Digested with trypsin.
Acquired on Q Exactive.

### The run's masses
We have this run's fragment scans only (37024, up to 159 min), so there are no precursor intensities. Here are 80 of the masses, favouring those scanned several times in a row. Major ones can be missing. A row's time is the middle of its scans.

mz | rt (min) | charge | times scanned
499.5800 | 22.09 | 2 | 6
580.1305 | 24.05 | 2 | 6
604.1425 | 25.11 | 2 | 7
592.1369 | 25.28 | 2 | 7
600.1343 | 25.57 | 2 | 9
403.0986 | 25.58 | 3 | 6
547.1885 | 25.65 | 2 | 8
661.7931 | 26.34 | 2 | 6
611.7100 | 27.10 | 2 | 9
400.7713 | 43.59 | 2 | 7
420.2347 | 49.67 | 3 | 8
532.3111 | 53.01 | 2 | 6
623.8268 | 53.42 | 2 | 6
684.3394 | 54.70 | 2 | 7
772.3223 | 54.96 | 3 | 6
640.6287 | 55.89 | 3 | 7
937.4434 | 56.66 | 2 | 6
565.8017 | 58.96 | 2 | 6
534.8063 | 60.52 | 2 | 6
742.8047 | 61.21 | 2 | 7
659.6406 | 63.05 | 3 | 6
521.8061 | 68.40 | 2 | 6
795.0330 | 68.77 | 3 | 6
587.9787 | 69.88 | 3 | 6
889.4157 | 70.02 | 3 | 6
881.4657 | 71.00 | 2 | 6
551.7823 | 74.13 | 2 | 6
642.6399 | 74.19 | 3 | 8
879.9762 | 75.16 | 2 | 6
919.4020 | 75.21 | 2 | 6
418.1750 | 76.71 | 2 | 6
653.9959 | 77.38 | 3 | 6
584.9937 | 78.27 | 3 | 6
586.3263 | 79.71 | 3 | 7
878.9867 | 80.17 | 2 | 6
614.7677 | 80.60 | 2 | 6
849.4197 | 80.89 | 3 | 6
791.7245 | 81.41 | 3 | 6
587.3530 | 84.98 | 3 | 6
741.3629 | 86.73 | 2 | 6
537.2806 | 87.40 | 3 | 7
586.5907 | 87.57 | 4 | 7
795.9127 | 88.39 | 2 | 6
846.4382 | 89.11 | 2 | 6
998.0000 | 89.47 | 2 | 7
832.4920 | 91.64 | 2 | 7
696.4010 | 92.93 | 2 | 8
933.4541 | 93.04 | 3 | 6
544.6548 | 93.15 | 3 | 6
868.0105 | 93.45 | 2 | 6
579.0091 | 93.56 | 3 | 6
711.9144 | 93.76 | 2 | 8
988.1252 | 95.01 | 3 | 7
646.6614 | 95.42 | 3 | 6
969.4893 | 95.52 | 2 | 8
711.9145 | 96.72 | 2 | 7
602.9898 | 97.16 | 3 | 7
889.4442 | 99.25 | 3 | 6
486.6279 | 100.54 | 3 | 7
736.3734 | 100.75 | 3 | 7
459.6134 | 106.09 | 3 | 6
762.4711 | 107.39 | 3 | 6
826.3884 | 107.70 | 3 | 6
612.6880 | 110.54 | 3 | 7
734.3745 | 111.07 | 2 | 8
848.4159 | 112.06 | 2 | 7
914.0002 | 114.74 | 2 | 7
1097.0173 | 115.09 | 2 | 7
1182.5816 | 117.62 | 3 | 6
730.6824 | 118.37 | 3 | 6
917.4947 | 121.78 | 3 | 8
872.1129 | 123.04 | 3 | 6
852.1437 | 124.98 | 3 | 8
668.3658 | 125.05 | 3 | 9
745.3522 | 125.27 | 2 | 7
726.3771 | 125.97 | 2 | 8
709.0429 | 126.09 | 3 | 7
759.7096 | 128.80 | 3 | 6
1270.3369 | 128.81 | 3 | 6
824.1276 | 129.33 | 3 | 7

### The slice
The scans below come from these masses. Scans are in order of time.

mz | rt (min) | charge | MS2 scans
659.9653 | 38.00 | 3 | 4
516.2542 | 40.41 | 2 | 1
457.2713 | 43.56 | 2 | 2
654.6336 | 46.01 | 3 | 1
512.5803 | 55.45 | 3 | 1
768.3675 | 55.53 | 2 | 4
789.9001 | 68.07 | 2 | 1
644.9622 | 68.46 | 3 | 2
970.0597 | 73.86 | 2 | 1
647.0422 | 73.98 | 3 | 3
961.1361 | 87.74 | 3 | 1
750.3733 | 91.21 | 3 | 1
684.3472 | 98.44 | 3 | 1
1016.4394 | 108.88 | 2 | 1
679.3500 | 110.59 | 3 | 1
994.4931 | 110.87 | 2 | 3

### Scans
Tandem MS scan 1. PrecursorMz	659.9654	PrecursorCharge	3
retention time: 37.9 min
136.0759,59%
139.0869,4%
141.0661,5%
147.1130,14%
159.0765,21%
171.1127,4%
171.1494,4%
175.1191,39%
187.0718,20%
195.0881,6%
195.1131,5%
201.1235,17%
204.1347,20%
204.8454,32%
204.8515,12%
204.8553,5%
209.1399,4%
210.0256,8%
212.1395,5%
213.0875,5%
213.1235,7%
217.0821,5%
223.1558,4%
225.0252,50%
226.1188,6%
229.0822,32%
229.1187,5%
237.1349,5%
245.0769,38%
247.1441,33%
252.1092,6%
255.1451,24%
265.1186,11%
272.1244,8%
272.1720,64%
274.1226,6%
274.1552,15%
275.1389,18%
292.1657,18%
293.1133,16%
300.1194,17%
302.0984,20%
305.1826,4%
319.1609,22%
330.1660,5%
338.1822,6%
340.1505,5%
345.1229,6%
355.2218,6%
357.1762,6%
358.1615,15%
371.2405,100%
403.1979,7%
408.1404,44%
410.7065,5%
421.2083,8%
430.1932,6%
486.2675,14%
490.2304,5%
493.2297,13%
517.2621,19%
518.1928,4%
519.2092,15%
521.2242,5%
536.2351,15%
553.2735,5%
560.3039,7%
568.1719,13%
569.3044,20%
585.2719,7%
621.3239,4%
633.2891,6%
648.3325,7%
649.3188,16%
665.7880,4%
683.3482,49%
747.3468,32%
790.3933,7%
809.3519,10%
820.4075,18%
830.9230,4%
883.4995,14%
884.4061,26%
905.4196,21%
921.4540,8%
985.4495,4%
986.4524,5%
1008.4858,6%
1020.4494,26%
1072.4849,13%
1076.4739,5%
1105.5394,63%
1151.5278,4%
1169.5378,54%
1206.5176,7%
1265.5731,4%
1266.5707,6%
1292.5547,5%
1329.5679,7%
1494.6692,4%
Best candidate: KYEDIC[Carbamidomethyl]PSTHNM[Oxidation]DVPR
Posterior probability: 0.99
Peaks accounted for: {"Imm-Y": 136.0759, "y1": 175.1191, "y2-NH3": 255.1451, "y2": 272.1720, "b2-H2O": 274.1552, "b2-NH3": 275.1389, "b2": 292.1657, "internal EDI-H2O": 340.1505, "internal C[Carbamidomethyl]PS": 345.1229, "internal EDI": 358.1615, "y3": 371.2405, "b3-H2O": 403.1979, "internal YED": 408.1404, "b3": 421.2083, "y4": 486.2675, "y8++": 493.2297, "internal EDIC[Carbamidomethyl]": 518.1928, "b4-NH3": 519.2092, "internal YEDI": 521.2242, "b4": 536.2351, "y10-CH4SO++": 553.2735, "y5-CH4SO": 569.3044, "y10++": 585.2719, "a5": 621.3239, "b5": 649.3188, "y6-CH4SO": 683.3482, "y6": 747.3468, "b6": 809.3519, "y7-CH4SO": 820.4075, "y7": 884.4061, "y8-CH4SO": 921.4540, "y8": 985.4495, "y8 isotope": 986.4524, "y9-CH4SO": 1008.4858, "y9": 1072.4849, "b9-H2O": 1076.4739, "y10-CH4SO": 1105.5394, "y10-H2O": 1151.5278, "y10": 1169.5378, "y11-CH4SO": 1265.5731, "y11-CH4SO isotope": 1266.5707, "y11": 1329.5679}

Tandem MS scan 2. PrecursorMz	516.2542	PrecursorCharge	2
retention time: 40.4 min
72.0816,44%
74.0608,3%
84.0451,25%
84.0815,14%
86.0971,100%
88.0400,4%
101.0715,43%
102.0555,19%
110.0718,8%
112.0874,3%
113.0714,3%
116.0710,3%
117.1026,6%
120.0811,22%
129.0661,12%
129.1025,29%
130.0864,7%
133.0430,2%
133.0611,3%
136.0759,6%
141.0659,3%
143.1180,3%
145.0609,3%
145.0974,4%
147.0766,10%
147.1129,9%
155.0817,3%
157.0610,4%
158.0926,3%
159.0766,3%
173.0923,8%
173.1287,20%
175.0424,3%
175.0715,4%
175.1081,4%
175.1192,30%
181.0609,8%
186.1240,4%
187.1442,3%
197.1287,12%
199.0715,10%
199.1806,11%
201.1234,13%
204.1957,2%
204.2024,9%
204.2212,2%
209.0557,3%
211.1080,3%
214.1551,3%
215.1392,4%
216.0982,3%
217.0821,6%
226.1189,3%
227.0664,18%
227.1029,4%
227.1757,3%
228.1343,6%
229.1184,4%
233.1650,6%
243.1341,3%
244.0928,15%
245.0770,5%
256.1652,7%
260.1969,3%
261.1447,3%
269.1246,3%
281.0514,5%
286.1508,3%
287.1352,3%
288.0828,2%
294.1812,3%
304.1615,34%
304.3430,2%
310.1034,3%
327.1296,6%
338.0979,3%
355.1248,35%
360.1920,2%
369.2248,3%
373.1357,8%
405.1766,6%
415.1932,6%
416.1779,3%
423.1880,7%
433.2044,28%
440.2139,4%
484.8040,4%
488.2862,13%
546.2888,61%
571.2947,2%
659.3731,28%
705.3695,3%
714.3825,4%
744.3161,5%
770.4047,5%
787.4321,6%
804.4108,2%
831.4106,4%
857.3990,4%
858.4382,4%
Best candidate: EDQILEER
Posterior probability: 0.99
Peaks accounted for: {"Imm-E-H2O": 84.0451, "Imm-L/I": 86.0971, "Imm-D": 88.0400, "Imm-Q": 101.0715, "a1": 102.0555, "Imm-R-NH3": 112.0874, "y1-NH3": 158.0926, "y1": 175.1192, "internal IL-CO": 199.1806, "internal LE-CO": 215.1392, "internal DQ-CO": 216.0982, "a2": 217.0821, "b2-H2O": 227.0664, "internal IL": 227.1757, "internal LE": 243.1341, "internal DQ": 244.0928, "b2": 245.0770, "y2-H2O": 286.1508, "y2-NH3": 287.1352, "y2": 304.1615, "b3-H2O": 355.1248, "b3": 373.1357, "y3-H2O": 415.1932, "y3-NH3": 416.1779, "y3": 433.2044, "y4": 546.2888, "y5": 659.3731, "y6-NH3": 770.4047, "y6": 787.4321}

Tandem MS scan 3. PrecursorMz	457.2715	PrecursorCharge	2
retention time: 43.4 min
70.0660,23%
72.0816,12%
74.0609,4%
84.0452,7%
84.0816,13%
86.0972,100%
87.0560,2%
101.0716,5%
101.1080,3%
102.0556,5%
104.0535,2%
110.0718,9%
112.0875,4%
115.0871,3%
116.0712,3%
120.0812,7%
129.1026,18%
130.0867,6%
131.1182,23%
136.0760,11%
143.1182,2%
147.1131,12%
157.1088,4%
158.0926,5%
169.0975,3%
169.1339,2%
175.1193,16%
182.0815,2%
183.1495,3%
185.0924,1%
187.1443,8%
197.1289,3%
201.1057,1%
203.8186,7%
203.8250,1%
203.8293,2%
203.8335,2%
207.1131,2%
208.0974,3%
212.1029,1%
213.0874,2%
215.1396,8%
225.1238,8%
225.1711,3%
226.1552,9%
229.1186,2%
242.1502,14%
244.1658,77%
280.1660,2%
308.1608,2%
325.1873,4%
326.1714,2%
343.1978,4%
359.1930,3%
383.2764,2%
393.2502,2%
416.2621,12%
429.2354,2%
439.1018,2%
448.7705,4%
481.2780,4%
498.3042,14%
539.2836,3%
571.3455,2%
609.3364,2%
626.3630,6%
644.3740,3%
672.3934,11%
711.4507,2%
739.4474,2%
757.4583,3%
Best candidate: LQTLVDPK
Posterior probability: 0.65
Peaks accounted for: {"Imm-P": 70.0660, "Imm-V": 72.0816, "Imm-T": 74.0609, "Imm-Q-NH3": 84.0452, "Imm-K-NH3": 84.0816, "Imm-L/I": 86.0972, "Imm-Q": 101.0716, "Imm-K": 101.1080, "y1-H2O": 129.1026, "y1-NH3": 130.0867, "y1": 147.1131, "internal DP-CO": 185.0924, "internal TL-CO": 187.1443, "internal TL-H2O": 197.1289, "internal DP": 213.0874, "internal TL": 215.1396, "b2-NH3": 225.1238, "y2-H2O": 226.1552, "b2": 242.1502, "y2": 244.1658, "b3-H2O": 325.1873, "b3-NH3": 326.1714, "b3": 343.1978, "y3": 359.1930, "internal TLVD": 429.2354, "y5": 571.3455, "y6": 672.3934}

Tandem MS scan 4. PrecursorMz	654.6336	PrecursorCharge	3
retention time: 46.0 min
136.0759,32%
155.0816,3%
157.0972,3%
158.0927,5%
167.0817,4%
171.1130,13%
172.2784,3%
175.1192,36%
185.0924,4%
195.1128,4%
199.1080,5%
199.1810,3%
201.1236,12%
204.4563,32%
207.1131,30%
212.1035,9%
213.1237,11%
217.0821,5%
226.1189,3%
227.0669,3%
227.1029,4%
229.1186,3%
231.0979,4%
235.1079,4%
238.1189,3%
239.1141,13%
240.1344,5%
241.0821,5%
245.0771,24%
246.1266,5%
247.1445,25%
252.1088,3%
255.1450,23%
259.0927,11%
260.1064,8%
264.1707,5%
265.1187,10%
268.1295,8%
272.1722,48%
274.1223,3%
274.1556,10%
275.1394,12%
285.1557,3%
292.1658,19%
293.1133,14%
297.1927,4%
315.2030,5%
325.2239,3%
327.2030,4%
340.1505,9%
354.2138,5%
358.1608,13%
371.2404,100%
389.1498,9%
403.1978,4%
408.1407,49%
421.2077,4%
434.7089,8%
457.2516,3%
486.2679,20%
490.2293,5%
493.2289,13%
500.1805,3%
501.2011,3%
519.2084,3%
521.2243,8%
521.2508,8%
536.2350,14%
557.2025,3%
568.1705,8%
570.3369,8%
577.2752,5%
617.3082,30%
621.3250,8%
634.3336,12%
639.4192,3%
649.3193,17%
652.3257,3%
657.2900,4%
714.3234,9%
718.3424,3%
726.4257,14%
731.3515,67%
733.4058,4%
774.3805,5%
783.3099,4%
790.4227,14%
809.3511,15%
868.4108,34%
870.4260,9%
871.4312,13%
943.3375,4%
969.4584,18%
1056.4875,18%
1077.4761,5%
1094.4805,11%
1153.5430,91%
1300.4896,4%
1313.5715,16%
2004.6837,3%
Compared with scan 1, this peptide measures about 16.00 Da lighter. Shared peaks include that scan's b3, b4, b5, b6, y1, y2, y3 and y4. Shifted by that mass: that scan's y6 to 731.3515, y7 to 868.4108, y8 to 969.4584, y9 to 1056.4875, y10 to 1153.5430.
Best candidate: KYEDIC[Carbamidomethyl]PSTHNMDVPR
Posterior probability: 0.99
Peaks accounted for: {"Imm-Y": 136.0759, "internal PS-CO": 157.0972, "y1-NH3": 158.0927, "internal PS-H2O": 167.0817, "y1": 175.1192, "internal PS": 185.0924, "internal DI-CO": 201.1236, "internal ED-CO": 217.0821, "internal ED-H2O": 227.0669, "internal DI": 229.1186, "internal TH": 239.1141, "internal ED": 245.0771, "internal IC[Carbamidomethyl]-CO": 246.1266, "internal HN": 252.1088, "y2-NH3": 255.1450, "b4-NH3++": 260.1064, "a2": 264.1707, "internal YE-CO": 265.1187, "y2": 272.1722, "internal IC[Carbamidomethyl]": 274.1223, "b2-H2O": 274.1556, "b2-NH3": 275.1394, "b2": 292.1658, "internal YE": 293.1133, "internal EDI-H2O": 340.1505, "y3-NH3": 354.2138, "internal EDI": 358.1608, "y3": 371.2404, "internal DIC[Carbamidomethyl]": 389.1498, "b3-H2O": 403.1978, "internal YED": 408.1407, "b3": 421.2077, "y7++": 434.7089, "y4": 486.2679, "b4-NH3": 519.2084, "internal YEDI": 521.2243, "b4": 536.2350, "y10++": 577.2752, "y5": 617.3082, "a5": 621.3250, "b5": 649.3193, "y11++": 657.2900, "y6-NH3": 714.3234, "y6": 731.3515, "b6": 809.3511, "y7": 868.4108, "y8": 969.4584, "y9": 1056.4875, "b9": 1094.4805, "y10": 1153.5430, "y11": 1313.5715}

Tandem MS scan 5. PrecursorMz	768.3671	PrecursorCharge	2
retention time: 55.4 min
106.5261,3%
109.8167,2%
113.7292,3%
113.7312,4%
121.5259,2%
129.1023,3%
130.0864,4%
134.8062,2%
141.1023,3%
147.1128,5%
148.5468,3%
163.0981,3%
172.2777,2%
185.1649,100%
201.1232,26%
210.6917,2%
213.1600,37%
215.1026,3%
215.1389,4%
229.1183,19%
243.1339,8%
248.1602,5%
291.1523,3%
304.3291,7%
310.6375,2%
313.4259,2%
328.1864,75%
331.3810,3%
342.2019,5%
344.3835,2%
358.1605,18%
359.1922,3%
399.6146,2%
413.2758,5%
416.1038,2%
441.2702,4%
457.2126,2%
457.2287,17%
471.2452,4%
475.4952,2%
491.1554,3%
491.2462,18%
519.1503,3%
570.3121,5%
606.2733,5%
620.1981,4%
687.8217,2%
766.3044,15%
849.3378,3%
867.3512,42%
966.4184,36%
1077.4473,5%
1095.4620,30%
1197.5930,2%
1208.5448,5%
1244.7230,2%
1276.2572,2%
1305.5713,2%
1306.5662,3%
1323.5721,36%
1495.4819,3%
Best candidate: LVDLEVTC[Carbamidomethyl]DNETK
Posterior probability: 0.99
Peaks accounted for: {"y1-H2O": 129.1023, "y1-NH3": 130.0864, "y1": 147.1128, "a2": 185.1649, "internal VT": 201.1232, "b2": 213.1600, "internal VD": 215.1026, "internal LE-CO": 215.1389, "internal DL": 229.1183, "internal LE": 243.1339, "y2": 248.1602, "b3": 328.1864, "internal LEV": 342.2019, "internal DLE": 358.1605, "y3-H2O": 359.1922, "a4": 413.2758, "b4": 441.2702, "internal VDLE": 457.2287, "internal TC[Carbamidomethyl]DN": 491.1554, "y4": 491.2462, "internal C[Carbamidomethyl]DNE": 519.1503, "b5": 570.3121, "y5": 606.2733, "y6": 766.3044, "y7-H2O": 849.3378, "y7": 867.3512, "y8": 966.4184, "y9-H2O": 1077.4473, "y9": 1095.4620, "y10": 1208.5448, "y11-H2O": 1305.5713, "y11-H2O isotope": 1306.5662, "y11": 1323.5721}

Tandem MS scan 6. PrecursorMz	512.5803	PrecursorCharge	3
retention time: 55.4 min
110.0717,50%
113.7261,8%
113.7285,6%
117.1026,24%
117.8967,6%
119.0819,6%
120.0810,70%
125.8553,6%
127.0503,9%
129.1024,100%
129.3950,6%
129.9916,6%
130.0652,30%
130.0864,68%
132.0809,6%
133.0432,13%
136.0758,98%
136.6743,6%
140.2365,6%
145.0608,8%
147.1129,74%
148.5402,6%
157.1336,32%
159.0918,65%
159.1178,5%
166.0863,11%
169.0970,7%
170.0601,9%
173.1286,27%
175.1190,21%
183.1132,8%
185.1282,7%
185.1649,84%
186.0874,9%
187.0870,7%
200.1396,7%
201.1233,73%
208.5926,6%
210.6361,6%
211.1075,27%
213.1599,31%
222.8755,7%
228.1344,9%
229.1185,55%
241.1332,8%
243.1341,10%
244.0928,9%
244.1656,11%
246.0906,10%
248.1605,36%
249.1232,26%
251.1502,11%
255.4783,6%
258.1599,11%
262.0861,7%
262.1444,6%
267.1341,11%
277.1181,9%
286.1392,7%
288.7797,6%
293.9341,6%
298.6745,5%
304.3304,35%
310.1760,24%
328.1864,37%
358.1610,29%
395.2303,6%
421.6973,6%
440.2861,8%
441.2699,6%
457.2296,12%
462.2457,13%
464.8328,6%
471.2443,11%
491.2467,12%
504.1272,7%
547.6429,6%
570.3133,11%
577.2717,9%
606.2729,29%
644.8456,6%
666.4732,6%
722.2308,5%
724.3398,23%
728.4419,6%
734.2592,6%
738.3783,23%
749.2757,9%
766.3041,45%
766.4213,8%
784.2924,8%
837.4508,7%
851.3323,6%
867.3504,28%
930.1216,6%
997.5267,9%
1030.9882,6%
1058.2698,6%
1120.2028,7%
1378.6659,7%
The same neutral mass as scan 5, in a different charge state and at about the same time. The peaks in common include that scan's b4, b5, y1, y2, y4, y5, y6 and y7.
Best candidate: LVDLEVTC[Carbamidomethyl]DNETK
Posterior probability: 0.99
Peaks accounted for: {"y1-H2O": 129.1024, "y1-NH3": 130.0864, "Imm-C(cam)": 133.0432, "y1": 147.1129, "a2": 185.1649, "b2": 213.1599, "y2": 248.1605, "b3-H2O": 310.1760, "b3": 328.1864, "internal DLE": 358.1610, "b4": 441.2699, "internal VDLE": 457.2296, "y4": 491.2467, "b5": 570.3133, "y5": 606.2729, "y6-NH3": 749.2757, "y6": 766.3041, "y7": 867.3504}

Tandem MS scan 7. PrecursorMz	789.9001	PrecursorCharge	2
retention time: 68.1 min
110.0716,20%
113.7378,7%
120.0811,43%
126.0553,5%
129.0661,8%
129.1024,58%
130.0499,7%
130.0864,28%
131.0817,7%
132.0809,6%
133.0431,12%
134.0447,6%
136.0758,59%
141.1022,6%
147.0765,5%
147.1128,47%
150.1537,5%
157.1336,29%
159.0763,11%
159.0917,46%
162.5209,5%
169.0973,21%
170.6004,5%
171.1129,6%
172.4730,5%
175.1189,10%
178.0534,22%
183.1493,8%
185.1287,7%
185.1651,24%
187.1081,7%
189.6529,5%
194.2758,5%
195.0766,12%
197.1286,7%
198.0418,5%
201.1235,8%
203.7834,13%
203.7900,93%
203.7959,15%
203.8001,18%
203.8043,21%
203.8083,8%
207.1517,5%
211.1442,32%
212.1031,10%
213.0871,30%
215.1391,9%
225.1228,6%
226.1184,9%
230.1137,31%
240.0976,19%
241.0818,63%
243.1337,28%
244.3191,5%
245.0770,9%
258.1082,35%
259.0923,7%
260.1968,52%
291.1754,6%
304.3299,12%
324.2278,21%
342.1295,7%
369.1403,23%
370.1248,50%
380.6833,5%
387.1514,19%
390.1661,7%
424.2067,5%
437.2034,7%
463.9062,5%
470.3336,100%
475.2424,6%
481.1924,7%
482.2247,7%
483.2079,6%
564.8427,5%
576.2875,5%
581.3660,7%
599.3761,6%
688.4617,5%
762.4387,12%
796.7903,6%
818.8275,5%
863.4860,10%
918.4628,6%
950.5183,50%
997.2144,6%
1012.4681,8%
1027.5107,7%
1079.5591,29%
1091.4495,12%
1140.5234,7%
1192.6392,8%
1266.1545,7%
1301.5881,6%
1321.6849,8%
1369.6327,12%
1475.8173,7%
Best candidate: QEELESTYEPLLK
Posterior probability: 0.99
Peaks accounted for: {"y1-H2O": 129.1024, "y1-NH3": 130.0864, "Imm-Y": 136.0758, "y1": 147.1128, "internal PL-CO": 183.1493, "internal PL": 211.1442, "internal EL-CO": 215.1391, "internal EL-H2O": 225.1228, "a2": 230.1137, "b2-H2O": 240.0976, "b2-NH3": 241.0818, "internal EL": 243.1337, "b2": 258.1082, "internal EE": 259.0923, "y2": 260.1968, "internal PLL": 324.2278, "b3-H2O": 369.1403, "b3-NH3": 370.1248, "b3": 387.1514, "internal YEP": 390.1661, "y4": 470.3336, "internal ESTY": 481.1924, "b4-H2O": 482.2247, "b4-NH3": 483.2079, "y5-H2O": 581.3660, "y5": 599.3761, "y6": 762.4387, "y7": 863.4860, "y8": 950.5183, "y9": 1079.5591, "b9-H2O": 1091.4495, "y10": 1192.6392, "b11-H2O": 1301.5881, "y11": 1321.6849}

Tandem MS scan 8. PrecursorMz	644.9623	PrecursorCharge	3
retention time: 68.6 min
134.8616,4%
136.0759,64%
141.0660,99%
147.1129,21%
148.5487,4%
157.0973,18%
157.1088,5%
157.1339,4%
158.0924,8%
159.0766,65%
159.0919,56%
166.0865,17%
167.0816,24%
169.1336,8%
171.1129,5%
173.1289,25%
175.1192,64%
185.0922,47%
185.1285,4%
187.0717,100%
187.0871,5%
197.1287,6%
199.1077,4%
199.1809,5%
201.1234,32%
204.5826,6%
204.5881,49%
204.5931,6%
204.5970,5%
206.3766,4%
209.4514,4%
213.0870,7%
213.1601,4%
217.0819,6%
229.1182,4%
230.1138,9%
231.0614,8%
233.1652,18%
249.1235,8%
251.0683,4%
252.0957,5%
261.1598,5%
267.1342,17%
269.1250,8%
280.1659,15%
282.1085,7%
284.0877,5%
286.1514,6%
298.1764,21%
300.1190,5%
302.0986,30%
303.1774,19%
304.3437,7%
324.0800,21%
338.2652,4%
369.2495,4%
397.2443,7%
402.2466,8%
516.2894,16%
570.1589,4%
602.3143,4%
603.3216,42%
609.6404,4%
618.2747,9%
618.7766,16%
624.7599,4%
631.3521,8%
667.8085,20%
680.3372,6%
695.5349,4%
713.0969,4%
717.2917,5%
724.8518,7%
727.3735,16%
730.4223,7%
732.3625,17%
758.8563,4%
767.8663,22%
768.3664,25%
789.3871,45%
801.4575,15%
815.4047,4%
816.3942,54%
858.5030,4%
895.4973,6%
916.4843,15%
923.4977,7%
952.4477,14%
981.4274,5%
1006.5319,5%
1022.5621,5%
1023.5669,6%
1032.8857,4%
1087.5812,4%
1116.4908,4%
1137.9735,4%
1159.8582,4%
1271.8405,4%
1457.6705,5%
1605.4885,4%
Best candidate: no reliable match

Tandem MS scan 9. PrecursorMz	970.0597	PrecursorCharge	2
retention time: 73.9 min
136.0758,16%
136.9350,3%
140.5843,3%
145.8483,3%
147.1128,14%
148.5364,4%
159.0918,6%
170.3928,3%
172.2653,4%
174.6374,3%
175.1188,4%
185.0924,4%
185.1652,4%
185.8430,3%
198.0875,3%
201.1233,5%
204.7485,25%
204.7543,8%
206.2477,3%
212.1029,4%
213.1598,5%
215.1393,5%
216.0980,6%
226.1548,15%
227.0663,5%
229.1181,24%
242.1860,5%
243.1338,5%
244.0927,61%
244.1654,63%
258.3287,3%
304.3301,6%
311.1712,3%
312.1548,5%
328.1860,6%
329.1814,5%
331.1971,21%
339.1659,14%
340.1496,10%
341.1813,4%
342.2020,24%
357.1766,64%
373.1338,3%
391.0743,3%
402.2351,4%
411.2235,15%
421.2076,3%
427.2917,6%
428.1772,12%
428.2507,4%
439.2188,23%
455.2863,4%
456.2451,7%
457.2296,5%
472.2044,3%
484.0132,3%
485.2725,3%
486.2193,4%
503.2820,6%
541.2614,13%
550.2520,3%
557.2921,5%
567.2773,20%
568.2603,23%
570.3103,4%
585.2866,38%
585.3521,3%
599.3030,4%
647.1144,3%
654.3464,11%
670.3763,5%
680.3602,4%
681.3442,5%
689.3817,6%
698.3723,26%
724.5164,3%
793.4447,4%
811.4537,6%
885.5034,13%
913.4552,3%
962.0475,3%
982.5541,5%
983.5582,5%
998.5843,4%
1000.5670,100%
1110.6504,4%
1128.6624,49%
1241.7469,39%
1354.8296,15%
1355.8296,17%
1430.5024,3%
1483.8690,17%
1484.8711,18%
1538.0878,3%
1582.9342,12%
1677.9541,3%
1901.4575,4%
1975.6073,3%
Best candidate: QDIVEIIKPTISVTASPK
Posterior probability: 0.99
Peaks accounted for: {"y1": 147.1128, "internal SP": 185.0924, "internal IV-CO": 185.1652, "internal IS": 201.1233, "internal IV": 213.1598, "internal TI": 215.1393, "a2": 216.0980, "y2-H2O": 226.1548, "b2-NH3": 227.0663, "internal DI": 229.1181, "internal IK": 242.1860, "internal EI": 243.1338, "b2": 244.0927, "y2": 244.1654, "internal DIV": 328.1860, "a3": 329.1814, "y3": 331.1971, "b3-H2O": 339.1659, "b3-NH3": 340.1496, "internal IVE": 342.2020, "b3": 357.1766, "y4": 402.2351, "a4": 428.2507, "b4-NH3": 439.2188, "internal IVEI": 455.2863, "b4": 456.2451, "internal DIVE": 457.2296, "y5-H2O": 485.2725, "y5": 503.2820, "a5": 557.2921, "b5-H2O": 567.2773, "b5-NH3": 568.2603, "b5": 585.2866, "a6": 670.3763, "b6-H2O": 680.3602, "b6-NH3": 681.3442, "y7": 689.3817, "b6": 698.3723, "b7-H2O": 793.4447, "b7": 811.4537, "y9-H2O": 885.5034, "y10-H2O": 982.5541, "y10-H2O isotope": 983.5582, "y10": 1000.5670, "y11-H2O": 1110.6504, "y11": 1128.6624, "y12": 1241.7469, "y13": 1354.8296, "y13 isotope": 1355.8296, "y14": 1483.8690, "y14 isotope": 1484.8711, "y15": 1582.9342, "b16-H2O": 1677.9541}

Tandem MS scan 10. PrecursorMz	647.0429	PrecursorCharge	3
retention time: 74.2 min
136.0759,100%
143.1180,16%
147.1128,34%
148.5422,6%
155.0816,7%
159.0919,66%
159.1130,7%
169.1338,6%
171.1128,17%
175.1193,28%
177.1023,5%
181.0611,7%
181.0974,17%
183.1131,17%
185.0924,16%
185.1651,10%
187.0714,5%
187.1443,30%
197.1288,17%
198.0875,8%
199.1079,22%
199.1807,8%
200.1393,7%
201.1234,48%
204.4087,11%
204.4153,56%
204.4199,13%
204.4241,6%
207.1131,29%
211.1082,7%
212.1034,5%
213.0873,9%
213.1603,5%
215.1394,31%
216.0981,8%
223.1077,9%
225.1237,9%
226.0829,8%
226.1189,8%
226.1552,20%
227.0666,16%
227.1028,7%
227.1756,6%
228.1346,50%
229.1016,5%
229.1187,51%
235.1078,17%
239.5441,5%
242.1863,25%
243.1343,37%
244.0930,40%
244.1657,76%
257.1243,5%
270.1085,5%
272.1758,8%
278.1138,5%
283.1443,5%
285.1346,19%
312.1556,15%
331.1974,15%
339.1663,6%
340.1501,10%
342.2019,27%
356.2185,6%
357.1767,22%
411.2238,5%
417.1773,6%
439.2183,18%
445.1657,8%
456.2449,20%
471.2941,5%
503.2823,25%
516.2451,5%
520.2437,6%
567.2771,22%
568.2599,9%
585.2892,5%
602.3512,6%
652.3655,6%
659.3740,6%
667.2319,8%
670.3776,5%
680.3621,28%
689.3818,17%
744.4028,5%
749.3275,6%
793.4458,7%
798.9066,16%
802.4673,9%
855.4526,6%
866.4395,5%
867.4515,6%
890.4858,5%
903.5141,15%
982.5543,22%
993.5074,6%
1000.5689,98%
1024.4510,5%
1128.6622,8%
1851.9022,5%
Same neutral mass as scan 9, in a different charge state and at about the same time. Recurring here: that scan's b5, y1, y2, y3, y5, y7, y10 and y11.
Best candidate: QDIVEIIKPTISVTASPK
Posterior probability: 0.99
Peaks accounted for: {"y1": 147.1128, "a2": 216.0981, "b2-H2O": 226.0829, "y2-H2O": 226.1552, "b2-NH3": 227.0666, "b2": 244.0930, "y2": 244.1657, "y3": 331.1974, "b3-H2O": 339.1663, "b3-NH3": 340.1501, "internal IVE": 342.2019, "internal EII": 356.2185, "b3": 357.1767, "b4-NH3": 439.2183, "b4": 456.2449, "y5": 503.2823, "b5-H2O": 567.2771, "b5-NH3": 568.2599, "b5": 585.2892, "y6": 602.3512, "b6-H2O": 680.3621, "y7": 689.3818, "b7-H2O": 793.4458, "y8": 802.4673, "y9": 903.5141, "y10-H2O": 982.5543, "y10": 1000.5689, "y11": 1128.6622}

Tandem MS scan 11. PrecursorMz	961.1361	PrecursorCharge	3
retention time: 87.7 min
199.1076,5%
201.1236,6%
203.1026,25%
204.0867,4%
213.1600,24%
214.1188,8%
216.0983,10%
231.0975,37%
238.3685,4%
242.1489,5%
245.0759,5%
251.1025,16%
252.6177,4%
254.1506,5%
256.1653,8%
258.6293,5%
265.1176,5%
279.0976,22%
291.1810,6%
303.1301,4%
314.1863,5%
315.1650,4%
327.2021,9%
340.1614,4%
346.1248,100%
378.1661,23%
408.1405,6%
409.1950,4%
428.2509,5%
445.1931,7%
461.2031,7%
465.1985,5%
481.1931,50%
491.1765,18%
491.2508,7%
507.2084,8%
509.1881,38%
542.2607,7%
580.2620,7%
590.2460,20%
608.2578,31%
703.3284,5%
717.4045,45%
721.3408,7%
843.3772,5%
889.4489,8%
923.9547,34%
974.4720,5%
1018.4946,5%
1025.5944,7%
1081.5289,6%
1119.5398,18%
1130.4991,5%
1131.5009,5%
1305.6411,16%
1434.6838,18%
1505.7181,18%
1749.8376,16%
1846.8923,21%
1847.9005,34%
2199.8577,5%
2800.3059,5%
Best candidate: TEDYVIVNTPPFAESVTEGDIRWDK
Posterior probability: 0.99
Peaks accounted for: {"internal TP": 199.1076, "internal VT": 201.1236, "a2": 203.1026, "internal VI": 213.1600, "internal VN": 214.1188, "y3-NH3++": 216.0983, "b2": 231.0975, "internal ED": 245.0759, "internal DY-CO": 251.1025, "internal DY": 279.0976, "internal VNT": 315.1650, "internal IVN": 327.2021, "b3": 346.1248, "internal DYV": 378.1661, "internal EDY": 408.1405, "internal IVNT": 428.2509, "a4": 481.1931, "b4-H2O": 491.1765, "internal DYVI": 491.2508, "internal EDYV": 507.2084, "b4": 509.1881, "internal PPFAE": 542.2607, "a5": 580.2620, "b5-H2O": 590.2460, "b5": 608.2578, "b6-H2O": 703.3284, "y5": 717.4045, "b6": 721.3408, "y7": 889.4489, "y16++": 923.9547, "y17++": 974.4720, "y8": 1018.4946, "y9": 1119.5398, "y11": 1305.6411, "y12": 1434.6838, "y13": 1505.7181, "y15": 1749.8376, "y16": 1846.8923, "y16 isotope": 1847.9005}

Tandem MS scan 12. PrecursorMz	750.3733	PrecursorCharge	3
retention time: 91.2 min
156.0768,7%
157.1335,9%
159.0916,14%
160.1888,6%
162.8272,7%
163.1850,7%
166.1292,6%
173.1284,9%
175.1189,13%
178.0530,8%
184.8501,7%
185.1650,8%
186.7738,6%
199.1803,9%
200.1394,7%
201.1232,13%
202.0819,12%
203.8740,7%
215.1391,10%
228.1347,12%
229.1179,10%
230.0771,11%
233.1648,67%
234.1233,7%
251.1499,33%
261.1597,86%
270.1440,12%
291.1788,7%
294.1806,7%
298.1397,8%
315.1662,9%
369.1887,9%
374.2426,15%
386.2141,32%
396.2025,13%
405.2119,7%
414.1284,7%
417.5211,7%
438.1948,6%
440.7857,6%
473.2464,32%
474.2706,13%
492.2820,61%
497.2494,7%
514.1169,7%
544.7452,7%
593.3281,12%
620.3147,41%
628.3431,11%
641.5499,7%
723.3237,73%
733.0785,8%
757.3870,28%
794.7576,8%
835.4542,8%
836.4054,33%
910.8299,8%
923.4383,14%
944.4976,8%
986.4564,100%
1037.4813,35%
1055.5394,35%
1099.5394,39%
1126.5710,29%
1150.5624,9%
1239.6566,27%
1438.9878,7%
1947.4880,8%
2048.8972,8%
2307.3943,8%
Best candidate: HLYTLEGGDIINSLCFSPNR
Posterior probability: 0.99
Peaks accounted for: {"internal SL-CO": 173.1284, "y1": 175.1189, "internal IN-CO": 200.1394, "internal SL": 201.1232, "internal NS": 202.0819, "internal TL": 215.1391, "internal IN": 228.1347, "internal DI": 229.1179, "internal GGD": 230.0771, "b2": 251.1499, "internal INS": 315.1662, "y3-NH3": 369.1887, "y3": 386.2141, "b3-H2O": 396.2025, "y4": 473.2464, "b4-H2O": 497.2494, "y5": 620.3147, "b5": 628.3431, "y6": 723.3237, "b6": 757.3870, "y7": 836.4054, "y8": 923.4383, "b9": 986.4564, "y9": 1037.4813, "b10": 1099.5394, "y10": 1150.5624}

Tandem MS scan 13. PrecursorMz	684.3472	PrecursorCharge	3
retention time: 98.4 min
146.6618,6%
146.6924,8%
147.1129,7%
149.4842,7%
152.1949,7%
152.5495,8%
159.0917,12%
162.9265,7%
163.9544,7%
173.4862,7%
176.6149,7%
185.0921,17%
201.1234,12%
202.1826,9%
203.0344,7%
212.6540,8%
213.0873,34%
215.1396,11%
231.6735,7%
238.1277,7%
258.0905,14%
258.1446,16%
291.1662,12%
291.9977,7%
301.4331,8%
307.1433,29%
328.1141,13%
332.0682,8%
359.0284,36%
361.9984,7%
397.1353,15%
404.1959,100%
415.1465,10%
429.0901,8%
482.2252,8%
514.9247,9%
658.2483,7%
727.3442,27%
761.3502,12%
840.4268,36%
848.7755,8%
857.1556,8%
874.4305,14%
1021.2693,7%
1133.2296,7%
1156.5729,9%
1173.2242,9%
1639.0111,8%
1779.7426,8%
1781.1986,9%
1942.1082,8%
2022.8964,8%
Best candidate: SGIMVM[Oxidation]LSQLTLDELPC[Carbamidomethyl]K
Posterior probability: 0.55
Competing matches: SGIM[Oxidation]VMLSQLTLDELPC[Carbamidomethyl]K - 0.30
Fragments explained for the leading candidate: {"y1": 147.1129, "b3": 258.1446, "y2": 307.1433, "y3": 404.1959, "y6": 761.3502, "y7": 874.4305}

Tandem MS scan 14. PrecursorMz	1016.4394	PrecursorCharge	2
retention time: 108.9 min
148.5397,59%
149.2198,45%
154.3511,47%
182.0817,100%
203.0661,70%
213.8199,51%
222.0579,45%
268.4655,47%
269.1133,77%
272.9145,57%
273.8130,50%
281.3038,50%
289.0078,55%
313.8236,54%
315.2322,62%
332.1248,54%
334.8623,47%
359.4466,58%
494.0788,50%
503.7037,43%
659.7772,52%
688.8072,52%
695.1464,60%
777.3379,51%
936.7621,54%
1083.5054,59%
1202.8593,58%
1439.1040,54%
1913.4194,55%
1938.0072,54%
Best candidate: unknown

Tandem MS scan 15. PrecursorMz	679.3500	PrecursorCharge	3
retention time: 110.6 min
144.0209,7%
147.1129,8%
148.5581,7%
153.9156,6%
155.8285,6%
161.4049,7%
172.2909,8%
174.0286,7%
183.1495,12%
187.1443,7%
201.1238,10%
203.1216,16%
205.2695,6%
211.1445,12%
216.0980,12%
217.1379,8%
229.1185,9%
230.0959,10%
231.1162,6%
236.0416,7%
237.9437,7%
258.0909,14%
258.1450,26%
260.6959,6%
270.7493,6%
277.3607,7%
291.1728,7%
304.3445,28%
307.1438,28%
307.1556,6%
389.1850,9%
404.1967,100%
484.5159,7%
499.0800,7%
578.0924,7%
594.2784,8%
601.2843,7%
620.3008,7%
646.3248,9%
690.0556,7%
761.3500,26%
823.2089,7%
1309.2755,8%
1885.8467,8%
Best candidate: SGIMVMLSQLTLDELPC[Carbamidomethyl]K with an M+1 precursor
Posterior probability: 0.90
Peaks accounted for: {"y1": 147.1129, "internal LP-CO": 183.1495, "internal LS": 201.1238, "internal MV-CO": 203.1216, "internal LP": 211.1445, "internal SQ": 216.0980, "internal LD": 229.1185, "internal PC[Carbamidomethyl]-CO": 230.0959, "internal MV": 231.1162, "internal PC[Carbamidomethyl]": 258.0909, "b3": 258.1450, "y2": 307.1438, "b4": 389.1850, "y3": 404.1967, "b6-H2O": 601.2843, "y5": 646.3248, "y6": 761.3500}

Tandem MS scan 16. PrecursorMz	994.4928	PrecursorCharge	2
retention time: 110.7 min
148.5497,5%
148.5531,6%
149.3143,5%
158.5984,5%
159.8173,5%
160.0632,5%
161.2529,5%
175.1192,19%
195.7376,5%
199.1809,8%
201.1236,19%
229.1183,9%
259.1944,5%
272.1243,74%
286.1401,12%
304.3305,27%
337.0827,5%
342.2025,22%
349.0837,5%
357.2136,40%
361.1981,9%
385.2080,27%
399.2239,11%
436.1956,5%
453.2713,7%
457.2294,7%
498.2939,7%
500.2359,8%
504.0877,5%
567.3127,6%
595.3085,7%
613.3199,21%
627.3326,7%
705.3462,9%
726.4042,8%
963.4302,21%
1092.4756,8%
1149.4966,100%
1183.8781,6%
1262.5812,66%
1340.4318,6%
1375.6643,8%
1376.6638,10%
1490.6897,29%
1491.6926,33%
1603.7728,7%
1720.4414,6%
Best candidate: VGDIIDIIGEEETGWWR
Posterior probability: 0.99
Peaks accounted for: {"y1": 175.1192, "internal DI-CO": 201.1236, "internal DI": 229.1183, "b3": 272.1243, "internal GDI": 286.1401, "internal DII": 342.2025, "a4": 357.2136, "y2": 361.1981, "b4": 385.2080, "internal GDII": 399.2239, "internal DIID": 457.2294, "b5": 498.2939, "b6-H2O": 595.3085, "b6": 613.3199, "y5": 705.3462, "b7": 726.4042, "y7": 963.4302, "y8": 1092.4756, "y9": 1149.4966, "y10": 1262.5812, "y11": 1375.6643, "y11 isotope": 1376.6638, "y12": 1490.6897, "y12 isotope": 1491.6926, "y13": 1603.7728}

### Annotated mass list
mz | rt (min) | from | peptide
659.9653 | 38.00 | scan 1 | KYEDIC[Carbamidomethyl]PSTHNM[Oxidation]DVPR
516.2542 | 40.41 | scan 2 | EDQILEER
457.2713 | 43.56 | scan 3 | LQTLVDPK (uncertain)
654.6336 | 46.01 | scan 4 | KYEDIC[Carbamidomethyl]PSTHNMDVPR
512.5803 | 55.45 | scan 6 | LVDLEVTC[Carbamidomethyl]DNETK
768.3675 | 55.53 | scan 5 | LVDLEVTC[Carbamidomethyl]DNETK
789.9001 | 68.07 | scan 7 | QEELESTYEPLLK
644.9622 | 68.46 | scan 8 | unlabelled
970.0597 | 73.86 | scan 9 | QDIVEIIKPTISVTASPK
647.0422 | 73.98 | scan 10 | QDIVEIIKPTISVTASPK
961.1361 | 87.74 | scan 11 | TEDYVIVNTPPFAESVTEGDIRWDK
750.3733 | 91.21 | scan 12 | HLYTLEGGDIINSLCFSPNR
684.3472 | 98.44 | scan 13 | SGIMVM[Oxidation]LSQLTLDELPC[Carbamidomethyl]K (site uncertain)
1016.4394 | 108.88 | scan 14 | unlabelled
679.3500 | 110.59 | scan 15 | SGIMVMLSQLTLDELPC[Carbamidomethyl]K with an M+1 precursor
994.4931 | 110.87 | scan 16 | VGDIIDIIGEEETGWWR